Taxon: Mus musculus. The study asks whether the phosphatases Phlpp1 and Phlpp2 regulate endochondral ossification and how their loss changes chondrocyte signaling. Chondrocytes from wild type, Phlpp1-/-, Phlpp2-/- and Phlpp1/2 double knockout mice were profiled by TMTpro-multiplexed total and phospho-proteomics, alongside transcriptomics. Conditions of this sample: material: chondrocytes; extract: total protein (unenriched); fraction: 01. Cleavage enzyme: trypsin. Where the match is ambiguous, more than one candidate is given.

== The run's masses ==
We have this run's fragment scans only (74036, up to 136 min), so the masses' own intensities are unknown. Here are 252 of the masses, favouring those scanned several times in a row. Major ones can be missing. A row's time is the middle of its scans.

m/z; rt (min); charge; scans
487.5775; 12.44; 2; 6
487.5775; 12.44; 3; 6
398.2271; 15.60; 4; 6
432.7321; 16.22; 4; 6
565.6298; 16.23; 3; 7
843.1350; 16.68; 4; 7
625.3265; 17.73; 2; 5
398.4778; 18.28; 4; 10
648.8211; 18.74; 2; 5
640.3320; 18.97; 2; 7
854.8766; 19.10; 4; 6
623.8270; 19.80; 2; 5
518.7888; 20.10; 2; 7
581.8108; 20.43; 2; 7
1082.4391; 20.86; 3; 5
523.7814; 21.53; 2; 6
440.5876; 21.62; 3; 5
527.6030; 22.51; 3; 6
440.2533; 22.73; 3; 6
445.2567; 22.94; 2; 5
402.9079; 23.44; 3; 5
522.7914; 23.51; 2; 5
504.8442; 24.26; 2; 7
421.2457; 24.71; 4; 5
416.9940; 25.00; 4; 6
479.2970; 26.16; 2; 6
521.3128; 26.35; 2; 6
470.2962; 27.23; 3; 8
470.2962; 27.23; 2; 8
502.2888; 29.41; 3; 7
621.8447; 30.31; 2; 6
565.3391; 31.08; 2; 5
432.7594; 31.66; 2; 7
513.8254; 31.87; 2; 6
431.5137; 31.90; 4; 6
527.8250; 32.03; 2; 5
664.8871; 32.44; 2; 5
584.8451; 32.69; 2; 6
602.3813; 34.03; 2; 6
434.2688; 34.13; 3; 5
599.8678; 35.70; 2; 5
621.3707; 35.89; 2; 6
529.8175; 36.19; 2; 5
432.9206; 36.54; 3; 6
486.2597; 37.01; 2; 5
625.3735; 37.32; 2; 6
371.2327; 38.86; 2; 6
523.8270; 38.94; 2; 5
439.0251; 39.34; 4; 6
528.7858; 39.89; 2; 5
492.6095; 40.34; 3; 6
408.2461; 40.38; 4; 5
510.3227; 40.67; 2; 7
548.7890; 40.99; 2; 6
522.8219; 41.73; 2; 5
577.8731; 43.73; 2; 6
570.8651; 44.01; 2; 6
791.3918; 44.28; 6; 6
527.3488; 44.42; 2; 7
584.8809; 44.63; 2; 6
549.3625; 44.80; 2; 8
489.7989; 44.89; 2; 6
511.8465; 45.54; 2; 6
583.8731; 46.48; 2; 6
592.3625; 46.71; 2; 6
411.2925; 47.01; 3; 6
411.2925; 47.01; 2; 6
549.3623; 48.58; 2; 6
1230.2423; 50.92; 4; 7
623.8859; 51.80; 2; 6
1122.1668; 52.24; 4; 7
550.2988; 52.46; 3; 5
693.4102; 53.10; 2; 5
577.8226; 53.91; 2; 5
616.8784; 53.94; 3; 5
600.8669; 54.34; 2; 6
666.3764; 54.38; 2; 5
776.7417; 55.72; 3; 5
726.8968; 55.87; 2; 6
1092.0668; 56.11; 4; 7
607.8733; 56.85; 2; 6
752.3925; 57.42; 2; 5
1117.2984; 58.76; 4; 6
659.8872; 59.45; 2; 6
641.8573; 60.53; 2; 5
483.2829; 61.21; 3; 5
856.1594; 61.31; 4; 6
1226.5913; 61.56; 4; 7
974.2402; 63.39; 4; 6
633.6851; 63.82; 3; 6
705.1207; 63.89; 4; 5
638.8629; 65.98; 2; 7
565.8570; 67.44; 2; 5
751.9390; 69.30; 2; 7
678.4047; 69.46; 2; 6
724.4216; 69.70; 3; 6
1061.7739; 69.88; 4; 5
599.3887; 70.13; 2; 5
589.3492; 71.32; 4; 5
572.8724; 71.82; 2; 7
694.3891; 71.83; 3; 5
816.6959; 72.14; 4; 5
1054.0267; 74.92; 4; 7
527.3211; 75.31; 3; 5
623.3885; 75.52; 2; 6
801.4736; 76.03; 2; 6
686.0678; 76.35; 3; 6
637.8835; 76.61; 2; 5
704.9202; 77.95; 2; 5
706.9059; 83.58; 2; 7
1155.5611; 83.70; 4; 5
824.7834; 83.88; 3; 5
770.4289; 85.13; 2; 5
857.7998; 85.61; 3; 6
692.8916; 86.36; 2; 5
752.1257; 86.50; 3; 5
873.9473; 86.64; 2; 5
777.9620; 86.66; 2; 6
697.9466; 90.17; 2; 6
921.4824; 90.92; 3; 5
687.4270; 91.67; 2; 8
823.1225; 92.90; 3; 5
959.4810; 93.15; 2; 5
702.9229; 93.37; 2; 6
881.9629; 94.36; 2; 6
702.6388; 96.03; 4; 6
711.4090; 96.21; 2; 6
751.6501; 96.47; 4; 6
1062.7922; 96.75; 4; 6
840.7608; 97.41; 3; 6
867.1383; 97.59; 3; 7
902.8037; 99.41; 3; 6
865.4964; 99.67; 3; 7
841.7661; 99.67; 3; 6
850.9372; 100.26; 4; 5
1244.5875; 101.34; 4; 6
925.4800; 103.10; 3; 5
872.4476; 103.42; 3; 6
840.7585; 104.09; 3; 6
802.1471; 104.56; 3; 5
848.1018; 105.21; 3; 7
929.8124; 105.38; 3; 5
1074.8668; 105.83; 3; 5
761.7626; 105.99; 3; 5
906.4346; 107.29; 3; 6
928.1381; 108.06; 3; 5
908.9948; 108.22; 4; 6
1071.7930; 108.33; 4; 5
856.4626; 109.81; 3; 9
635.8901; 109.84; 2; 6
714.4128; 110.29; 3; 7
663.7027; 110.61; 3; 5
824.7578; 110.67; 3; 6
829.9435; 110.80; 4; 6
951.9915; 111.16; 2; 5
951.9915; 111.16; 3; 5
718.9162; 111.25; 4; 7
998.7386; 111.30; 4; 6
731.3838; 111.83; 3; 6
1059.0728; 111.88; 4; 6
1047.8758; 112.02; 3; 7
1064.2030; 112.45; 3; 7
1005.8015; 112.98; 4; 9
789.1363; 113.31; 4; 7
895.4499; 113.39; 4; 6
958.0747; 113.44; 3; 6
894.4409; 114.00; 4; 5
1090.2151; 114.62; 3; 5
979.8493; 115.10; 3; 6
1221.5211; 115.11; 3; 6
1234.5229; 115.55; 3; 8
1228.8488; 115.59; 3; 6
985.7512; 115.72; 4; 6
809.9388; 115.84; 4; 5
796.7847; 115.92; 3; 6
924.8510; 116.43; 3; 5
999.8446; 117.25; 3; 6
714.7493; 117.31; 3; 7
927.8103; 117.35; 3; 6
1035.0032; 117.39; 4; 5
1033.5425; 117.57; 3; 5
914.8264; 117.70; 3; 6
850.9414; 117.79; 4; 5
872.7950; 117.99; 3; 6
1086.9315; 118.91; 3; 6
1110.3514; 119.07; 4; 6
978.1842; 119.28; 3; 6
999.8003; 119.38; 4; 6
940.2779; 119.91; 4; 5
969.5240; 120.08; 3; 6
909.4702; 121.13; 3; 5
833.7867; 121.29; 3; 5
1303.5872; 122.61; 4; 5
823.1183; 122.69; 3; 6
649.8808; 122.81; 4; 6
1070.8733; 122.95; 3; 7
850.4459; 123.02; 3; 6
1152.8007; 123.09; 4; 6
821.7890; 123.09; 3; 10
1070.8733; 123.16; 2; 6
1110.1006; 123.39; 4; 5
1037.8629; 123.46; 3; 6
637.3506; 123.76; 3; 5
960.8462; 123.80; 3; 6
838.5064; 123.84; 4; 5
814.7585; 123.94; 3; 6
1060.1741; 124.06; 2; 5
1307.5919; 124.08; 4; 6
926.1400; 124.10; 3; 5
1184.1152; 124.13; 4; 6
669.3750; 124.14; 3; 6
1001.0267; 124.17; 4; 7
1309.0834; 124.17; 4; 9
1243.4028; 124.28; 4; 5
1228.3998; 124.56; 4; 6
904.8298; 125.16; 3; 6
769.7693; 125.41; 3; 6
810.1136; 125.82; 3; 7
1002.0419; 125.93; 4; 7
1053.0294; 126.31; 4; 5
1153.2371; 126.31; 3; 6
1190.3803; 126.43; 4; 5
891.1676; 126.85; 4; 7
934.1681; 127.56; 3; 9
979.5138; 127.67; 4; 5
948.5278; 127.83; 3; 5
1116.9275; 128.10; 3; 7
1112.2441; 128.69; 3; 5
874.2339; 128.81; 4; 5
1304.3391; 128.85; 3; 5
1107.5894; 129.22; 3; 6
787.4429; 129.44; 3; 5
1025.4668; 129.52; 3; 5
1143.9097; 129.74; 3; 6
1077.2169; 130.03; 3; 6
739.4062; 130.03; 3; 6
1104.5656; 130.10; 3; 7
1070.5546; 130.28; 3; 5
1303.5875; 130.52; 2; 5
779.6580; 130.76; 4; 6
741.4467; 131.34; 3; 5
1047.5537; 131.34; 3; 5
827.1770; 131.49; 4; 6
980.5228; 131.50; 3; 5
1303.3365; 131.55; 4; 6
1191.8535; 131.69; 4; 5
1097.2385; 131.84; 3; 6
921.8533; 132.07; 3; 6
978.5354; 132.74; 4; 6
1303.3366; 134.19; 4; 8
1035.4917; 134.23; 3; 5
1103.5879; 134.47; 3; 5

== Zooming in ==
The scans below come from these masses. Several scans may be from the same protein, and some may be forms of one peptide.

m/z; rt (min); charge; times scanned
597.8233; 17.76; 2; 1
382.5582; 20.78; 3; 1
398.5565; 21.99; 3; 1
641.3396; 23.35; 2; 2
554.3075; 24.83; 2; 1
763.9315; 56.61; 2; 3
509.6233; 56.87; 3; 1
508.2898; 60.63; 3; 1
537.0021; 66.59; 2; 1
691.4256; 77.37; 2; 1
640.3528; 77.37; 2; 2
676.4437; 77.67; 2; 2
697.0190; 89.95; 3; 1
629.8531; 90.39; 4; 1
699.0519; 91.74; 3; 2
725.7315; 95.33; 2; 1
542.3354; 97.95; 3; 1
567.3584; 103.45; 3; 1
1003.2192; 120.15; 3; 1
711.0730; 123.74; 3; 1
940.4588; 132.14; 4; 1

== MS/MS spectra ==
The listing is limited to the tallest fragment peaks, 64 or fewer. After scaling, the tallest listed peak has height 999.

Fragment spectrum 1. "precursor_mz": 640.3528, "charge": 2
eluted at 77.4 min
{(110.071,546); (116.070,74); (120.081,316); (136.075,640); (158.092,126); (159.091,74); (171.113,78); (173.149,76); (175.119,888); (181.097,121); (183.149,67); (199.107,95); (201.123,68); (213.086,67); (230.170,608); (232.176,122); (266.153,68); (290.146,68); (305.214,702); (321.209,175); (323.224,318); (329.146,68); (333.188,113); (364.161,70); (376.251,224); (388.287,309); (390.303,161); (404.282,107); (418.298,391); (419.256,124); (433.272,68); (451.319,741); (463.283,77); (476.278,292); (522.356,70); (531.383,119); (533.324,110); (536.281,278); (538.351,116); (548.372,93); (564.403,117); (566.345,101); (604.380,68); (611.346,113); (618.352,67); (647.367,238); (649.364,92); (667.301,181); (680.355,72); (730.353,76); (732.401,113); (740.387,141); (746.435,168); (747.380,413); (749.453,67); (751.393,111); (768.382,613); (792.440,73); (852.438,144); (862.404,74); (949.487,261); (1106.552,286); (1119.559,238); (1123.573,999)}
Ions assigned:
175.12  y1
305.21  intact tag
747.38  y6
418.30  b1
647.37  b3
746.44  b4
390.30  a1
158.09  y1-NH3
533.32  b2
730.35  y6-NH3
862.40  y7
290.15  y2
Best candidate: [TMTpro]-LDNVMLDR (99%)
From: Protein kinase C delta type (Prkcd, P28867)

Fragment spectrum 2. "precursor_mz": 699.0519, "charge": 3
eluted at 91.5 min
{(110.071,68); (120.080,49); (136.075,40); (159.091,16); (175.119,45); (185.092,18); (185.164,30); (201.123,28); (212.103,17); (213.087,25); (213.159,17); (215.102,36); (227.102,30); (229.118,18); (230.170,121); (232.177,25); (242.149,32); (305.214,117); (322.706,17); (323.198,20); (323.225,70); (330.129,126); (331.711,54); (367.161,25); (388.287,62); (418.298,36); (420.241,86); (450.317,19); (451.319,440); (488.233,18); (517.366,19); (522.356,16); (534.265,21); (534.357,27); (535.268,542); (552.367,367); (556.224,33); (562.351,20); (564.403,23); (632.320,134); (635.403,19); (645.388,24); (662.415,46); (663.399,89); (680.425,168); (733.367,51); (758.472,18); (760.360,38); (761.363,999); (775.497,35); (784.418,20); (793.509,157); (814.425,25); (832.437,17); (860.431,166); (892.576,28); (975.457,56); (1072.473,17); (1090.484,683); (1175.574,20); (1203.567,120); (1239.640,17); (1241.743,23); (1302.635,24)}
Ions assigned:
761.36  b4
1090.48  b7
535.27  b2
451.32  y1
552.37  y2
680.43  y3
860.43  b5
793.51  y4
632.32  b3
330.13  internal-VDD
1203.57  b8
305.21  intact tag
663.40  y3-NH3
420.24  b1
975.46  b6
331.71  y3-H2O++
733.37  a4
662.42  y3-H2O
215.10  internal-VD
775.50  y4-H2O
556.22  internal-PEVDD
242.15  internal-LQ
185.16  internal-LV-CO
227.10  internal-PE
892.58  y5
201.12  internal-EV-CO
534.36  y2-H2O
213.09  internal-DP
1302.64  b9
1175.57  a8
229.12  internal-EV
185.09  internal-DP-CO
832.44  a5
1072.47  b7-H2O
213.16  internal-LV
Best candidate: [TMTpro]-DDPEVDDLVLQTK[TMTpro] (99%)
From: Tyrosine-protein kinase BAZ1B (Baz1b, Q9Z277)

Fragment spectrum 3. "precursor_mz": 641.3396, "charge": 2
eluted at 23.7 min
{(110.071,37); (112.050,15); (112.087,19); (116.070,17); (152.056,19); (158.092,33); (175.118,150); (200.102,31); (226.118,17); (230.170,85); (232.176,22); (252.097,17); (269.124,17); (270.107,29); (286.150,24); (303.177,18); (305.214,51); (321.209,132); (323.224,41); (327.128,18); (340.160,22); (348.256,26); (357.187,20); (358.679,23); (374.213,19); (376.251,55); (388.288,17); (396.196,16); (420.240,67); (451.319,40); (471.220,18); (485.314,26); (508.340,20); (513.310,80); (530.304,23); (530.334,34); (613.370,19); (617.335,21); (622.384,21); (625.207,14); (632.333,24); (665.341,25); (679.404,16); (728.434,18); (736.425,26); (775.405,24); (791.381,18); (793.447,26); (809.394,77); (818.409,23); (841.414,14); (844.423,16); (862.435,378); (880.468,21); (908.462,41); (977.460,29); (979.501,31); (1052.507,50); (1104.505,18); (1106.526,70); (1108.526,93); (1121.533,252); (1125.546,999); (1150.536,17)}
Ions assigned:
862.44  y9
175.12  y1
809.39  b6
420.24  b1
305.21  intact tag
908.46  b7
158.09  y1-NH3
979.50  b8
665.34  b4
775.41  y8
286.15  y2-NH3
632.33  parent-H2O++
530.30  y5
880.47  a7
617.34  y6
357.19  y3-NH3
112.09  immonium R-NH3
374.21  y3
303.18  y2
791.38  b6-H2O
844.42  y9-H2O
Best candidate: [TMTpro]-DSGTSGVAQR (99%)
From: CST complex subunit STN1 (Stn1, Q8K2X3)

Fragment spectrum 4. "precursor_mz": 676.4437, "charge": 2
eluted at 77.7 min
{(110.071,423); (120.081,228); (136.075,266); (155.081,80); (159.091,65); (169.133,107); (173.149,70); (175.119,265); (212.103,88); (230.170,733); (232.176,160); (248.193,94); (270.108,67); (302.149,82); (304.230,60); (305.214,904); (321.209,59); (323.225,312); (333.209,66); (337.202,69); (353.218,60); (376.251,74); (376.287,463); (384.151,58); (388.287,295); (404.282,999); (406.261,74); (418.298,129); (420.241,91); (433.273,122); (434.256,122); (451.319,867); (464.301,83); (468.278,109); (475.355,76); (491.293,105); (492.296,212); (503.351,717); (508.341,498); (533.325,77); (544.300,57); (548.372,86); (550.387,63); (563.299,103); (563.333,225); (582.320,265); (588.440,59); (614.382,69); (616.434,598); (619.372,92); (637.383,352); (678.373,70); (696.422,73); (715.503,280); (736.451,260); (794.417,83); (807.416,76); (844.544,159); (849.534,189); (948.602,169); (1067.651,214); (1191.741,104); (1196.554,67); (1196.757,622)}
Ions assigned:
404.28  b1
305.21  intact tag
451.32  y1
503.35  b2
616.43  b3
508.34  y2
376.29  a1
637.38  y3
715.50  b4
736.45  y4
849.53  y5
948.60  y6
844.54  b5
619.37  y3-H2O
475.36  a2
588.44  a3
Best candidate: [TMTpro]-VVLVEGK[TMTpro] (99%)
From: E3 ubiquitin-protein ligase UBR1 (Ubr1, O70481)

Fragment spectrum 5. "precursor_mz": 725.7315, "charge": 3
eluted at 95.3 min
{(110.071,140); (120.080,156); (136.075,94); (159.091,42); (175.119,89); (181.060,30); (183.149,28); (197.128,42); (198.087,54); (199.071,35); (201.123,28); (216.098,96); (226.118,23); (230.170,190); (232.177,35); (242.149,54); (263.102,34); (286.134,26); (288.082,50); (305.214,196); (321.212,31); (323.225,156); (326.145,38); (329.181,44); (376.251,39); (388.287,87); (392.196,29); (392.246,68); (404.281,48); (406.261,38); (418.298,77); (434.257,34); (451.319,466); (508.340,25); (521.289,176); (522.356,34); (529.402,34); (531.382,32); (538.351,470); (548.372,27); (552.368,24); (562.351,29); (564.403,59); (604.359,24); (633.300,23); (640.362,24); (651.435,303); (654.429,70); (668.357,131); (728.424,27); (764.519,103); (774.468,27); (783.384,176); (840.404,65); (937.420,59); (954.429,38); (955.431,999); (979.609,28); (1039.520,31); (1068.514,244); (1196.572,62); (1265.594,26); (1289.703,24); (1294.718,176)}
Ions assigned:
955.43  b6
538.35  y2
451.32  y1
651.44  y3
1068.51  b7
305.21  intact tag
783.38  b4
521.29  b2
120.08  immonium F
668.36  b3
764.52  y4
216.10  internal-QS
392.25  b1
840.40  b5
1196.57  b8
937.42  b6-H2O
198.09  internal-QS-H2O
242.15  internal-LQ
288.08  internal-DGD
329.18  internal-LQS
263.10  internal-FD
201.12  internal-LS
979.61  y6
1265.59  b9-H2O
640.36  a3
Best candidate: [TMTpro]-SEFDGDLQSQLLSK[TMTpro] (99%)
From: E3 ubiquitin-protein ligase MYCBP2 (Mycbp2, Q7TPH6)

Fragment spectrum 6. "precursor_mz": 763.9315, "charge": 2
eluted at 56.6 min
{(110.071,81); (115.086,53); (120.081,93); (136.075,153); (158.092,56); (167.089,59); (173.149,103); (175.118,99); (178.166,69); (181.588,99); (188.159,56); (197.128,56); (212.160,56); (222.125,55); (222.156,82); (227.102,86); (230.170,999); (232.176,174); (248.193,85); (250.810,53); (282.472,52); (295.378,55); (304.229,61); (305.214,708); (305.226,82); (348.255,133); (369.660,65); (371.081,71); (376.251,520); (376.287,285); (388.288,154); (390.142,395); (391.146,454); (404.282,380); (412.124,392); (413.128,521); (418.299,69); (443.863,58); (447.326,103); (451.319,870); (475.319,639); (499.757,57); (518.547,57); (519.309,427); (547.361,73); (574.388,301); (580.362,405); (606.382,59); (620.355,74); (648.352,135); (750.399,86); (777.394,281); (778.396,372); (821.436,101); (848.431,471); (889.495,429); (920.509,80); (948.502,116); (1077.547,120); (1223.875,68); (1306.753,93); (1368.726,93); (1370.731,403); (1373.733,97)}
Ions assigned:
451.32  y1
305.21  intact tag
848.43  b5
519.31  b2
580.36  y2
404.28  b1
376.29  a1
777.39  b4
648.35  b3
620.36  a3
Best candidate: [TMTpro]-VDEEAVEK[TMTpro] (99%)
From: Tyrosine-protein kinase BAZ1B (Baz1b, Q9Z277)

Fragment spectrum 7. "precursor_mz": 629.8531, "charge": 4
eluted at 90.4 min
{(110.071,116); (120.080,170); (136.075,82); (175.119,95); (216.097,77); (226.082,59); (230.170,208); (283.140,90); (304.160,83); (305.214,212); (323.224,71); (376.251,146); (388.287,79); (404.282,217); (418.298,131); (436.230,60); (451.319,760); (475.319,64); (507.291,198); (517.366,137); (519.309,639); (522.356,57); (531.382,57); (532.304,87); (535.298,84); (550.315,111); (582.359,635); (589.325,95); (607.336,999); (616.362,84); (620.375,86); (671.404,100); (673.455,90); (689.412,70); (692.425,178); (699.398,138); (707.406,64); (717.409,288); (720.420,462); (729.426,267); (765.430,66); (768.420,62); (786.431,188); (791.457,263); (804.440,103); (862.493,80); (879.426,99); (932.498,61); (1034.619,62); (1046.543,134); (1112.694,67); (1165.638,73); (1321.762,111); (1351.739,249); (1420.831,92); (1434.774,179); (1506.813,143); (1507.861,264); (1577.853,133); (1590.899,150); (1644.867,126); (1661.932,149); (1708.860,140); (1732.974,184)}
Ions assigned:
607.34  b4
451.32  y1
582.36  y2
720.42  b5
1507.86  y10
791.46  b6
305.21  intact tag
1732.97  y13-CH4SO
692.43  a5
1590.90  y11-CH4SO
1661.93  y12-CH4SO
1708.86  b14
1644.87  b14-CH4SO
550.32  b3
1321.76  y8
589.33  b4-H2O
1420.83  y9
532.30  b3-H2O
862.49  b7
216.10  internal-GTG
1034.62  y6
Best candidate: [TMTpro]-SGTGIAAM[Oxidation]SVMRPELIMK[TMTpro] (95%); else [TMTpro]-SGTGIAAMSVM[Oxidation]RPELIMK[TMTpro] (5%)
From: V-type proton ATPase 16 kDa proteolipid subunit c (Atp6v0c, P63082)

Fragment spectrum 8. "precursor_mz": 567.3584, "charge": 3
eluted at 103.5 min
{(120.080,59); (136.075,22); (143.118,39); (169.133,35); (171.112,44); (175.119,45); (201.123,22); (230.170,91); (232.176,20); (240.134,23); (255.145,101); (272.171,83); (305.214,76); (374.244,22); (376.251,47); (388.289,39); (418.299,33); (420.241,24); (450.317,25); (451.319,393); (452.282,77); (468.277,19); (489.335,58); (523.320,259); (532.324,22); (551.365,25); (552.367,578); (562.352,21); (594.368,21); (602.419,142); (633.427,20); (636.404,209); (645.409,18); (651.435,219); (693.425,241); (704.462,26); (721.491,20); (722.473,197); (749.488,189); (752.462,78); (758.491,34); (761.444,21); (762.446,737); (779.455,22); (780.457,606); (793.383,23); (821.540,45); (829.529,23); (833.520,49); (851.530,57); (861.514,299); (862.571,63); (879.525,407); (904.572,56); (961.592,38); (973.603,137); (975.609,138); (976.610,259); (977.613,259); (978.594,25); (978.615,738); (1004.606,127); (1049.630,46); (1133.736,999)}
Ions assigned:
762.45  b5-H2O
780.46  b5
552.37  y2
879.53  b6
451.32  y1
861.51  b6-H2O
523.32  b2
693.43  b4
651.44  y3
636.40  b3
722.47  y4
752.46  a5
452.28  b1
305.21  intact tag
120.08  immonium F
851.53  a6
1049.63  b8
821.54  y5
171.11  internal-LG
143.12  internal-LG-CO
704.46  y4-H2O
978.59  b7
201.12  internal-VT
633.43  y3-H2O
Best candidate: [TMTpro]-FALGSVVAVTK[TMTpro] (99%)
From: Exosome complex component 10 (Exosc10, P56960)

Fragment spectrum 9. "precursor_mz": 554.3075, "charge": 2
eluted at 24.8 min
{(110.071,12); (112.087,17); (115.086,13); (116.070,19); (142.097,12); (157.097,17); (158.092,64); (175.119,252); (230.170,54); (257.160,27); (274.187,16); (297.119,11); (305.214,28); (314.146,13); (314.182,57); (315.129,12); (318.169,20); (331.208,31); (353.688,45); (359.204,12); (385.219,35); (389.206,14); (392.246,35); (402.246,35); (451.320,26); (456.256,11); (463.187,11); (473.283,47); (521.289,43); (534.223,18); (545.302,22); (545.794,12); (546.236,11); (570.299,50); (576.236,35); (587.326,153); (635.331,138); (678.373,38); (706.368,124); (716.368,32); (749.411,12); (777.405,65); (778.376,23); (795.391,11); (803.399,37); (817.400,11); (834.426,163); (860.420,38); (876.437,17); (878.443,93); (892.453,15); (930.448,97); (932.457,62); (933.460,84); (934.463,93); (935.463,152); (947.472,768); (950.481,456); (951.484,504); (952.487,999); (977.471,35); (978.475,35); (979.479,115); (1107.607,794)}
Ions assigned:
1107.61  parent
175.12  y1
834.43  b6
587.33  y6
635.33  b3
706.37  b4
777.41  b5
158.09  y1-NH3
314.18  y3-NH3
570.30  y6-NH3
473.28  y5
521.29  b2
678.37  a4
402.25  y4
392.25  b1
385.22  y4-NH3
716.37  y7
331.21  y3
305.21  intact tag
257.16  y2-NH3
545.30  parent-H2O++
112.09  immonium R-NH3
274.19  y2
314.15  internal-NAAG
749.41  a5
545.79  parent-NH3++
315.13  internal-ENA
456.26  y5-NH3
297.12  internal-ENA-H2O
817.40  b6-NH3
Best candidate: [TMTpro]-SENAAGVR (99%)
From: Exosome complex component 10 (Exosc10, P56960)

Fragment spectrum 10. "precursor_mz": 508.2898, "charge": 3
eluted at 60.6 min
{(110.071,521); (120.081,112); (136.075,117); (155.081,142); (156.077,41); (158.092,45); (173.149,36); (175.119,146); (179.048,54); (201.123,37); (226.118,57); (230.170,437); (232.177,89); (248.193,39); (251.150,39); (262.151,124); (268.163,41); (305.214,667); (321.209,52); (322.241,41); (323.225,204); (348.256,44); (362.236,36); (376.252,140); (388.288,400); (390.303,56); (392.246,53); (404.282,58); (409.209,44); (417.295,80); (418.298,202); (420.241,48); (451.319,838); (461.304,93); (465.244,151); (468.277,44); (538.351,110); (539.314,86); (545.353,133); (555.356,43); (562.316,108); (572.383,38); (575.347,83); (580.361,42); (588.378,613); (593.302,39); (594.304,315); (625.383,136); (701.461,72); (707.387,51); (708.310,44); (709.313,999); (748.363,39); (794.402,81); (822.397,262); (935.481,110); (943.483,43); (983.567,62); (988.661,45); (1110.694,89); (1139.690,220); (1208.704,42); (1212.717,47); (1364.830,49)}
Ions assigned:
709.31  b3
451.32  y1
305.21  intact tag
588.38  y2
110.07  immonium H
822.40  b4
465.24  b1
935.48  b5
794.40  a4
701.46  y3
Best candidate: [TMTpro]-C[Carbamidomethyl]EDILHK[TMTpro] (95%)
From: Tyrosine-protein kinase BAZ1B (Baz1b, Q9Z277)

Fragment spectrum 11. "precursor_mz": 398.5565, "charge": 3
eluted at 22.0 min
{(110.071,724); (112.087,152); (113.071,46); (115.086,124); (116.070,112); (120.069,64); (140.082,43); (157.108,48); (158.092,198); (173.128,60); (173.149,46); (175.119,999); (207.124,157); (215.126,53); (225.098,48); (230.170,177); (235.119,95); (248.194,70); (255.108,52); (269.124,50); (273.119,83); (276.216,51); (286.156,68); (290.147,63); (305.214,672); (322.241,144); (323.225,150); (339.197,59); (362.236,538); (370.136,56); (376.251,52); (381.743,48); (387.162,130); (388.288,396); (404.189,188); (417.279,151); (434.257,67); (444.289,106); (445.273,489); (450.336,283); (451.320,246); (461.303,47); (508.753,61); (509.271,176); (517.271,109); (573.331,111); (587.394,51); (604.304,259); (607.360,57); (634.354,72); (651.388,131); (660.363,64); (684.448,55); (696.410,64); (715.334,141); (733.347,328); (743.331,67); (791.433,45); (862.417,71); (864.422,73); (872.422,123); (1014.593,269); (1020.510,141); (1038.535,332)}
Ions assigned:
175.12  y1
305.21  intact tag
733.35  y6
604.30  y5
158.09  y1-NH3
404.19  y3
112.09  immonium R-NH3
715.33  y6-H2O
387.16  y3-NH3
573.33  b2-NH3
517.27  y4
273.12  y2-NH3
660.36  b3-NH3
290.15  y2
339.20  b3++
157.11  y1-H2O
Best candidate: [TMTpro]-RESINDR (99%)
From: Tyrosine-protein kinase BAZ1B (Baz1b, Q9Z277)

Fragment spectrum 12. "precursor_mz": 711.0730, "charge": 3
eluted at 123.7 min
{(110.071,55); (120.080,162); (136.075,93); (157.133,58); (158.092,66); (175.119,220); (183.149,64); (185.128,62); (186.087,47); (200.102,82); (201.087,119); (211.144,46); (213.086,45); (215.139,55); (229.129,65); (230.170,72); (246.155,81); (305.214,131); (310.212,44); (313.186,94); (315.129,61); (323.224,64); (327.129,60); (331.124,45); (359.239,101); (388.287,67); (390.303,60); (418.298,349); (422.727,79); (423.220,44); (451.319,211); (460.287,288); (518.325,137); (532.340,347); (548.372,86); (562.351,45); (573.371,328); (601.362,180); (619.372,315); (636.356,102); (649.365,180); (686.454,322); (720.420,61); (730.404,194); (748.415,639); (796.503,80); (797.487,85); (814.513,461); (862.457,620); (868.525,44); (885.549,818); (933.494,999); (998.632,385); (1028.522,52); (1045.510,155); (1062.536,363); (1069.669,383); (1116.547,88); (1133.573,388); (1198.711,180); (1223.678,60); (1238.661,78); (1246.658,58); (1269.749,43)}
Ions assigned:
933.49  b6
885.55  y8
748.42  b4
862.46  b5
814.51  y7
1133.57  b8
998.63  y9
1069.67  y10
1062.54  b7
418.30  b1
532.34  b2
573.37  y5
686.45  y6
619.37  b3
460.29  y4
175.12  y1
730.40  b4-H2O
1198.71  y11
601.36  b3-H2O
1045.51  b7-NH3
305.21  intact tag
201.09  internal-AE
359.24  y3
313.19  internal-LAQ
1116.55  b8-NH3
797.49  y7-NH3
200.10  internal-AQ
246.16  y2
796.50  y7-H2O
158.09  y1-NH3
229.13  y2-NH3
185.13  internal-AL
315.13  internal-ENA
720.42  a4
390.30  a1
157.13  internal-AL-CO
1246.66  b9
215.14  internal-LT
186.09  internal-NA
331.12  internal-NSE
868.53  y8-NH3
1269.75  y12
Best candidate: [TMTpro]-INSENAEALAQLLTLAR (99%)
From: E3 ubiquitin-protein ligase UBR1 (Ubr1, O70481)

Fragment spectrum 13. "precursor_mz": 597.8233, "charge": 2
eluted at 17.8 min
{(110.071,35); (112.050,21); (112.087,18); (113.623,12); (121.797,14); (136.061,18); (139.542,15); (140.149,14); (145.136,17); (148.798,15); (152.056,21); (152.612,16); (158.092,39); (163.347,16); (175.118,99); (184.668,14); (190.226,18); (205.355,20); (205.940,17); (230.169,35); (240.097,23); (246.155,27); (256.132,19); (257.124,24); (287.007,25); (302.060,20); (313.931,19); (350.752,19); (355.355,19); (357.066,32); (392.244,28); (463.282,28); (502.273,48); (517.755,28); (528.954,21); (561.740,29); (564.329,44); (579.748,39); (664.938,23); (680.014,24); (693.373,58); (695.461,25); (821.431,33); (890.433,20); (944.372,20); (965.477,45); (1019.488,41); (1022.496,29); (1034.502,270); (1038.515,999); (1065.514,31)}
Ions assigned:
175.12  y1
693.37  b4
502.27  y4
564.33  b3
158.09  y1-NH3
821.43  b5
463.28  b2
392.24  b1
246.16  y2
112.09  immonium R-NH3
Best candidate: [TMTpro]-SATEQQAR (99%)
From: Disks large homolog 5 (Dlg5, E9Q9R9)

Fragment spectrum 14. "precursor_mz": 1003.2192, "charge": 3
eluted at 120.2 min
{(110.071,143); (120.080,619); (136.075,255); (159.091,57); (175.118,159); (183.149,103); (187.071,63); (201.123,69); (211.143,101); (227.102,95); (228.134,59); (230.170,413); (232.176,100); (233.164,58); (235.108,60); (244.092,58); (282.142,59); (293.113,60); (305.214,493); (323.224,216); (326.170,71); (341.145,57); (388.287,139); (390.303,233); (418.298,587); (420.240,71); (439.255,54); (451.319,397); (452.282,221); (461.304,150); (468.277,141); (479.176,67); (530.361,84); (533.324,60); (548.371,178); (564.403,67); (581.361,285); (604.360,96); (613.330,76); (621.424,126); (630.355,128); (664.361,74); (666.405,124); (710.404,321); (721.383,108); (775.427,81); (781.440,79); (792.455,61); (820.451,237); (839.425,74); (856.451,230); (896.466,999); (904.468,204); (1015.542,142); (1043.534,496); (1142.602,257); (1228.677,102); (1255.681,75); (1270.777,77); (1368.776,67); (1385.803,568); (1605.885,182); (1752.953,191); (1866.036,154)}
Ions assigned:
896.47  b5
120.08  immonium F
418.30  b1
1385.80  y9
1043.53  b6
305.21  intact tag
710.40  b3
581.36  b2
1142.60  b7
136.08  immonium Y
390.30  a1
856.45  y7
1752.95  y12
1605.89  y11
1866.04  y13
1015.54  a6
630.36  y5
227.10  internal-PE
530.36  internal-PK[TMTpro]
781.44  b4
613.33  y5-NH3
1255.68  b8
839.43  y7-NH3
1368.78  y9-NH3
479.18  internal-YEAD
187.07  internal-AD
293.11  internal-YE
228.13  internal-NL
244.09  internal-EN
341.15  internal-PEN
Best candidate: [TMTpro]-LYEADFVLFGYPK[TMTpro]PENLLRD (99%)
From: Carbohydrate sulfotransferase 12 (Chst12, Q99LL3)

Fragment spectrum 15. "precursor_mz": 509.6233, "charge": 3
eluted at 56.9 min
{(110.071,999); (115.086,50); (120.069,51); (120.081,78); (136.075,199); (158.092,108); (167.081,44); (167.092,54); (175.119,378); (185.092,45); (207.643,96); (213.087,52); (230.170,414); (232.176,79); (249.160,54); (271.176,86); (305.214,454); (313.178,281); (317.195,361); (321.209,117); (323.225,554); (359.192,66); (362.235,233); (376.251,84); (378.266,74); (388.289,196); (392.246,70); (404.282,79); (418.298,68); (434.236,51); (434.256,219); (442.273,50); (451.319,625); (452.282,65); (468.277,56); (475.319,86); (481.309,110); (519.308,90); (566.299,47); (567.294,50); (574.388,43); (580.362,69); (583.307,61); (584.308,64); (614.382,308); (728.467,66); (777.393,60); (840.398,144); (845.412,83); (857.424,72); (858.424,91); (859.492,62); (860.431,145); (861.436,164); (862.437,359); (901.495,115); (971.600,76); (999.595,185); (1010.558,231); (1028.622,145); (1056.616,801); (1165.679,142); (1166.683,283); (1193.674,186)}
The same neutral mass as scan 6, in a different charge state and at about the same time. Shared peaks include that scan's b1, b2, b4, y1 and y2.
Ions assigned:
451.32  y1
305.21  intact tag
519.31  b2
404.28  b1
580.36  y2
777.39  b4
Best candidate: [TMTpro]-VDEEAVEK[TMTpro] (90%)
From: Tyrosine-protein kinase BAZ1B (Baz1b, Q9Z277)

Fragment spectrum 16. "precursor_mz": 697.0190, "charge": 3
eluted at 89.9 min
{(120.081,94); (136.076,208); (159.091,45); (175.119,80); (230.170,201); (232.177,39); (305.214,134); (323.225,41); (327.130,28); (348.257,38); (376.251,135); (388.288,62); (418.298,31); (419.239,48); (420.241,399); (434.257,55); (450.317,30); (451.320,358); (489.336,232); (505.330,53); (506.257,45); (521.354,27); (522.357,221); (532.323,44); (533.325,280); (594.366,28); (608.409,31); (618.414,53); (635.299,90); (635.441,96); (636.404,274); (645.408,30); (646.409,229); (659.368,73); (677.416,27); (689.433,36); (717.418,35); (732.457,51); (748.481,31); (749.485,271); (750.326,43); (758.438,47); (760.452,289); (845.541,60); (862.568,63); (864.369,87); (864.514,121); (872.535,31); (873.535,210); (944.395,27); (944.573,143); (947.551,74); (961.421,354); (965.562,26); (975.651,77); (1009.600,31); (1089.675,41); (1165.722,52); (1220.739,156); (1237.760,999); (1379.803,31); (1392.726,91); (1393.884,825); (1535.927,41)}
Ions assigned:
961.42  y8
636.40  b3
749.49  b4
489.34  b2
136.08  immonium Y
376.25  b1
305.21  intact tag
864.51  b5
120.08  immonium F
635.30  y5
864.37  y7
175.12  y1
947.55  b6-H2O
506.26  y4
750.33  y6
348.26  a1
608.41  a3
327.13  internal-PND
944.40  y8-NH3
965.56  b6
Best candidate: [TMTpro]-AIFLDTYPNDETTER (99%)
From: Vesicular integral-membrane protein VIP36 (Lman2, Q9DBH5)

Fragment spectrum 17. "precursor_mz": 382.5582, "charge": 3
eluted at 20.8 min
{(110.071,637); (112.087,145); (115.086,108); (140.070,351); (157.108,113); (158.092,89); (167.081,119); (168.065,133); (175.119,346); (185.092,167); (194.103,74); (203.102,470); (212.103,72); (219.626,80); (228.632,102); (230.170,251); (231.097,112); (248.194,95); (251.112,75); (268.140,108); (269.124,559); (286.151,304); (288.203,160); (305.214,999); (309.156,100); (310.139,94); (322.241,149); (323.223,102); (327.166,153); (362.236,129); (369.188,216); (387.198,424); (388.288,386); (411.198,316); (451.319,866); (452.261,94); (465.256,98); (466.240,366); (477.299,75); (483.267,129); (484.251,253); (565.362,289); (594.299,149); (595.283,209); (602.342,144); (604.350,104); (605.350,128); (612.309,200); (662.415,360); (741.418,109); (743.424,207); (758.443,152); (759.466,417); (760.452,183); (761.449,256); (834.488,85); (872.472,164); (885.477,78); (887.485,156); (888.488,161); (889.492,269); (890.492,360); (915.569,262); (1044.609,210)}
Ions assigned:
305.21  intact tag
451.32  y1
203.10  a2
387.20  b3
759.47  y4
466.24  b4-H2O
662.42  y3
565.36  y2
915.57  y5
484.25  b4
369.19  b3-H2O
1044.61  y6
112.09  immonium R-NH3
231.10  b2
309.16  internal-PPN
465.26  internal-RPPN
194.10  b3++
Best candidate: TERPPNK[TMTpro] (99%)
From: Tyrosine-protein kinase BAZ1B (Baz1b, Q9Z277)

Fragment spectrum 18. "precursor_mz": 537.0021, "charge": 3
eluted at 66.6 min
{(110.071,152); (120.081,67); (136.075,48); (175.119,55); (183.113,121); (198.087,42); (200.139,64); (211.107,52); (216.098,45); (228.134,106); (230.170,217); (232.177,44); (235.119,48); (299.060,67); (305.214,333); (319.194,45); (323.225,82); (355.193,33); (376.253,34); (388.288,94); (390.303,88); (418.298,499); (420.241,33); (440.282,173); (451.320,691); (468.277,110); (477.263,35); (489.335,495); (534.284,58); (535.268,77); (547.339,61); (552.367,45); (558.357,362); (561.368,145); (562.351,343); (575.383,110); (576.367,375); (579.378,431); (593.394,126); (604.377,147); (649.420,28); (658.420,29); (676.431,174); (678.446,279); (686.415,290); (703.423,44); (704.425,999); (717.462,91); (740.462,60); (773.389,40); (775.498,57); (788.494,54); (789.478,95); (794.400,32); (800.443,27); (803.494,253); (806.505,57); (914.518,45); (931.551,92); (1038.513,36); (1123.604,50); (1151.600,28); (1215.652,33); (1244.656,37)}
Ions assigned:
704.43  b4
451.32  y1
418.30  b1
489.34  b2
579.38  y2
576.37  b3
558.36  b3-H2O
562.35  y2-NH3
305.21  intact tag
686.42  b4-H2O
678.45  y3
803.49  b5
676.43  a4
561.37  y2-H2O
228.13  internal-QV
789.48  y4-NH3
931.55  b6
390.30  a1
200.14  internal-QV-CO
806.51  y4
775.50  a5
788.49  y4-H2O
914.52  b6-NH3
216.10  internal-SQ
198.09  internal-SQ-H2O
Best candidate: [TMTpro]-LASQVQVQK[TMTpro] (99%)
From: Exosome complex component 10 (Exosc10, P56960)

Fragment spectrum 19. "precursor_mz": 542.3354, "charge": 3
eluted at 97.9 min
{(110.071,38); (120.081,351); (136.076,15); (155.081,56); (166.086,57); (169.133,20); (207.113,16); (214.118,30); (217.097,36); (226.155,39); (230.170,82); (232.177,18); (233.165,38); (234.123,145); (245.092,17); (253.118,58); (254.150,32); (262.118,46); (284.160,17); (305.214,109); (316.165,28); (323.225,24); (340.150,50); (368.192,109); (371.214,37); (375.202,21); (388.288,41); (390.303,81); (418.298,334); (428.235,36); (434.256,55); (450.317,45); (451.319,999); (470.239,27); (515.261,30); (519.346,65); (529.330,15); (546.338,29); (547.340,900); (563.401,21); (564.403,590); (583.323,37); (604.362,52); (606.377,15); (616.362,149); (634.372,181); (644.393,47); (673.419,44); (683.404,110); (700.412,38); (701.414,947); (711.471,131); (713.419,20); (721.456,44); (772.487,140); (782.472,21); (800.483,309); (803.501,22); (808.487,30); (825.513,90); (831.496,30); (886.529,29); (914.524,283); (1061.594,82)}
Ions assigned:
451.32  y1
701.41  b4
547.34  b2
564.40  y2
120.08  immonium F
418.30  b1
800.48  b5
914.52  b6
234.12  internal-NF-CO
772.49  a5
711.47  y3
683.40  b4-H2O
305.21  intact tag
368.19  internal-PGVN
825.51  y4
1061.59  b7
390.30  a1
519.35  a2
155.08  internal-PG
644.39  b3
262.12  internal-NF
673.42  a4
254.15  internal-PGV
808.49  y4-NH3
214.12  internal-VN
515.26  internal-PGVNF
886.53  a6
375.20  internal-NFL
782.47  b5-H2O
529.33  b2-H2O
Best candidate: [TMTpro]-IEPGVNFLK[TMTpro] (99%)
From: Vesicular integral-membrane protein VIP36 (Lman2, Q9DBH5)

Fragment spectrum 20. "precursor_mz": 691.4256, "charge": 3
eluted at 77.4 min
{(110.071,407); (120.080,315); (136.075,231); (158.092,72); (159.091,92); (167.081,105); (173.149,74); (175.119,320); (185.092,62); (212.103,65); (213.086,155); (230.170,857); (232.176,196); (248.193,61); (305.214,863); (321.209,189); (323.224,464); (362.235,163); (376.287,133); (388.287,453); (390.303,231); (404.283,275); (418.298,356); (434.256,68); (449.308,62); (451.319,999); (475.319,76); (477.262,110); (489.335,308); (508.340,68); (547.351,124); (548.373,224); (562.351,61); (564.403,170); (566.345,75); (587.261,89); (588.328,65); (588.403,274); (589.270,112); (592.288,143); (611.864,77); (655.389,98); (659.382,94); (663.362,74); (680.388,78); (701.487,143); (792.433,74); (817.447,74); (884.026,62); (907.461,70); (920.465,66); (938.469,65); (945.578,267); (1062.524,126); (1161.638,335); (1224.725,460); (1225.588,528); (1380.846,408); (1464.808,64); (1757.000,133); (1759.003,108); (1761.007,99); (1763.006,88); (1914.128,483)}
Ions assigned:
451.32  y1
305.21  intact tag
418.30  b1
489.34  b2
588.40  b3
390.30  a1
701.49  b4
680.39  y3
566.35  y2
663.36  y3-NH3
920.47  y5-H2O
938.47  y5
Best candidate: [TMTpro]-LAVLK[TMTpro]EENDK[TMTpro] isolated at M+1 (99%)
From: Tyrosine-protein kinase BAZ1B (Baz1b, Q9Z277)

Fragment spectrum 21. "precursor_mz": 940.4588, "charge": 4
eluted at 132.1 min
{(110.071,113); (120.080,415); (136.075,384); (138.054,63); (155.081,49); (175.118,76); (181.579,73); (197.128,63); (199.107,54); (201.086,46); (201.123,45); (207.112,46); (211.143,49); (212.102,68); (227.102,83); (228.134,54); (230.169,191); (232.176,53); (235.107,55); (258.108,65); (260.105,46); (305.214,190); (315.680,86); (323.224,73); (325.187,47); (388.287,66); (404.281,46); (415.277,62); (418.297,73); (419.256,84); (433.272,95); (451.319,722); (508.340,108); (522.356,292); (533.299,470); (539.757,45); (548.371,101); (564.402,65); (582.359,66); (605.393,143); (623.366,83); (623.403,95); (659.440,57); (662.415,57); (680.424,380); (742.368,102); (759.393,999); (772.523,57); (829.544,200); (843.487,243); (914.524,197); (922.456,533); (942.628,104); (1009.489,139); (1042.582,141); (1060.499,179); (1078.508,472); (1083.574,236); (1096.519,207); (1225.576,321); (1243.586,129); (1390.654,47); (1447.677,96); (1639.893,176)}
Ions assigned:
759.39  b4
451.32  y1
922.46  b5
1078.51  b7-H2O
533.30  b2
120.08  immonium F
136.08  immonium Y
680.42  y4
1225.58  b8-H2O
522.36  y2
843.49  y5
1096.52  b7
914.52  y6
305.21  intact tag
605.39  y3-H2O
1042.58  y8
1009.49  b6
1243.59  b8
742.37  b4-NH3
1447.68  b10
623.40  y3
419.26  b1
227.10  internal-PE
212.10  internal-NP
662.42  y4-H2O
235.11  internal-SF
199.11  internal-PE-CO
1390.65  b9
260.11  internal-MGA
207.11  internal-SF-CO
Best candidate: [TMTpro]-NNPEYSSFFGVMGASSAMVFSAMGAAYGTAK[TMTpro] (99%)
From: V-type proton ATPase 16 kDa proteolipid subunit c (Atp6v0c, P63082)

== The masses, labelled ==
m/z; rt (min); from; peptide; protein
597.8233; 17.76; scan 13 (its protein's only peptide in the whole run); [TMTpro]-SATEQQAR; Dlg5 (rests on one peptide)
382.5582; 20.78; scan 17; TERPPNK[TMTpro]; Baz1b
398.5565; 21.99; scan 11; [TMTpro]-RESINDR; Baz1b
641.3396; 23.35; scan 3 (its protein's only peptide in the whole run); [TMTpro]-DSGTSGVAQR; Stn1 (rests on one peptide)
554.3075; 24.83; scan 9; [TMTpro]-SENAAGVR; Exosc10
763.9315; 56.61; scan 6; [TMTpro]-VDEEAVEK[TMTpro]; Baz1b
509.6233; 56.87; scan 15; [TMTpro]-VDEEAVEK[TMTpro]; Baz1b
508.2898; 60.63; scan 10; [TMTpro]-C[Carbamidomethyl]EDILHK[TMTpro]; Baz1b
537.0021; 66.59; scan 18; [TMTpro]-LASQVQVQK[TMTpro]; Exosc10
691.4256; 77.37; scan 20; [TMTpro]-LAVLK[TMTpro]EENDK[TMTpro] isolated at M+1; Baz1b
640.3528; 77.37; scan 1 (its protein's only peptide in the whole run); [TMTpro]-LDNVMLDR; Prkcd (rests on one peptide)
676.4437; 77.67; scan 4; [TMTpro]-VVLVEGK[TMTpro]; Ubr1
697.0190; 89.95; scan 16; [TMTpro]-AIFLDTYPNDETTER; Lman2
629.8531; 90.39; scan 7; [TMTpro]-SGTGIAAM[Oxidation]SVMRPELIMK[TMTpro] (site uncertain); Atp6v0c
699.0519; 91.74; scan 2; [TMTpro]-DDPEVDDLVLQTK[TMTpro]; Baz1b
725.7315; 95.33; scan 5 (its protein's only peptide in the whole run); [TMTpro]-SEFDGDLQSQLLSK[TMTpro]; Mycbp2 (rests on one peptide)
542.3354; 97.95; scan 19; [TMTpro]-IEPGVNFLK[TMTpro]; Lman2
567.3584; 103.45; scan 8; [TMTpro]-FALGSVVAVTK[TMTpro]; Exosc10
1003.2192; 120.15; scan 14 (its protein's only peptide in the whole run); [TMTpro]-LYEADFVLFGYPK[TMTpro]PENLLRD; Chst12 (rests on one peptide)
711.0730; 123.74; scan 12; [TMTpro]-INSENAEALAQLLTLAR; Ubr1
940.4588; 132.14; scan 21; [TMTpro]-NNPEYSSFFGVMGASSAMVFSAMGAAYGTAK[TMTpro]; Atp6v0c

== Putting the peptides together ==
- Scans 2, 6, 10, 11, 15, 17 and 20: 6 peptides of Tyrosine-protein kinase BAZ1B (Baz1b, Q9Z277). These scans cover residues 143-150, 187-193, 244-250, 782-791, 1319-1331 and 1344-1350 of its 1479 residues.
- Scans 4 and 12: 2 peptides of E3 ubiquitin-protein ligase UBR1 (Ubr1, O70481). These scans cover residues 1221-1237 and 1683-1689 of its 1757 residues.
- Scans 7 and 21: 2 peptides of V-type proton ATPase 16 kDa proteolipid subunit c (Atp6v0c, P63082). These scans cover residues 6-54 of its 155 residues.
- Scans 8, 9 and 18: 3 peptides of Exosome complex component 10 (Exosc10, P56960). These scans cover residues 38-48, 584-591 and 726-734 of its 887 residues.
- Scans 16 and 19: 2 peptides of Vesicular integral-membrane protein VIP36 (Lman2, Q9DBH5). These scans cover residues 160-174 and 294-302 of its 358 residues.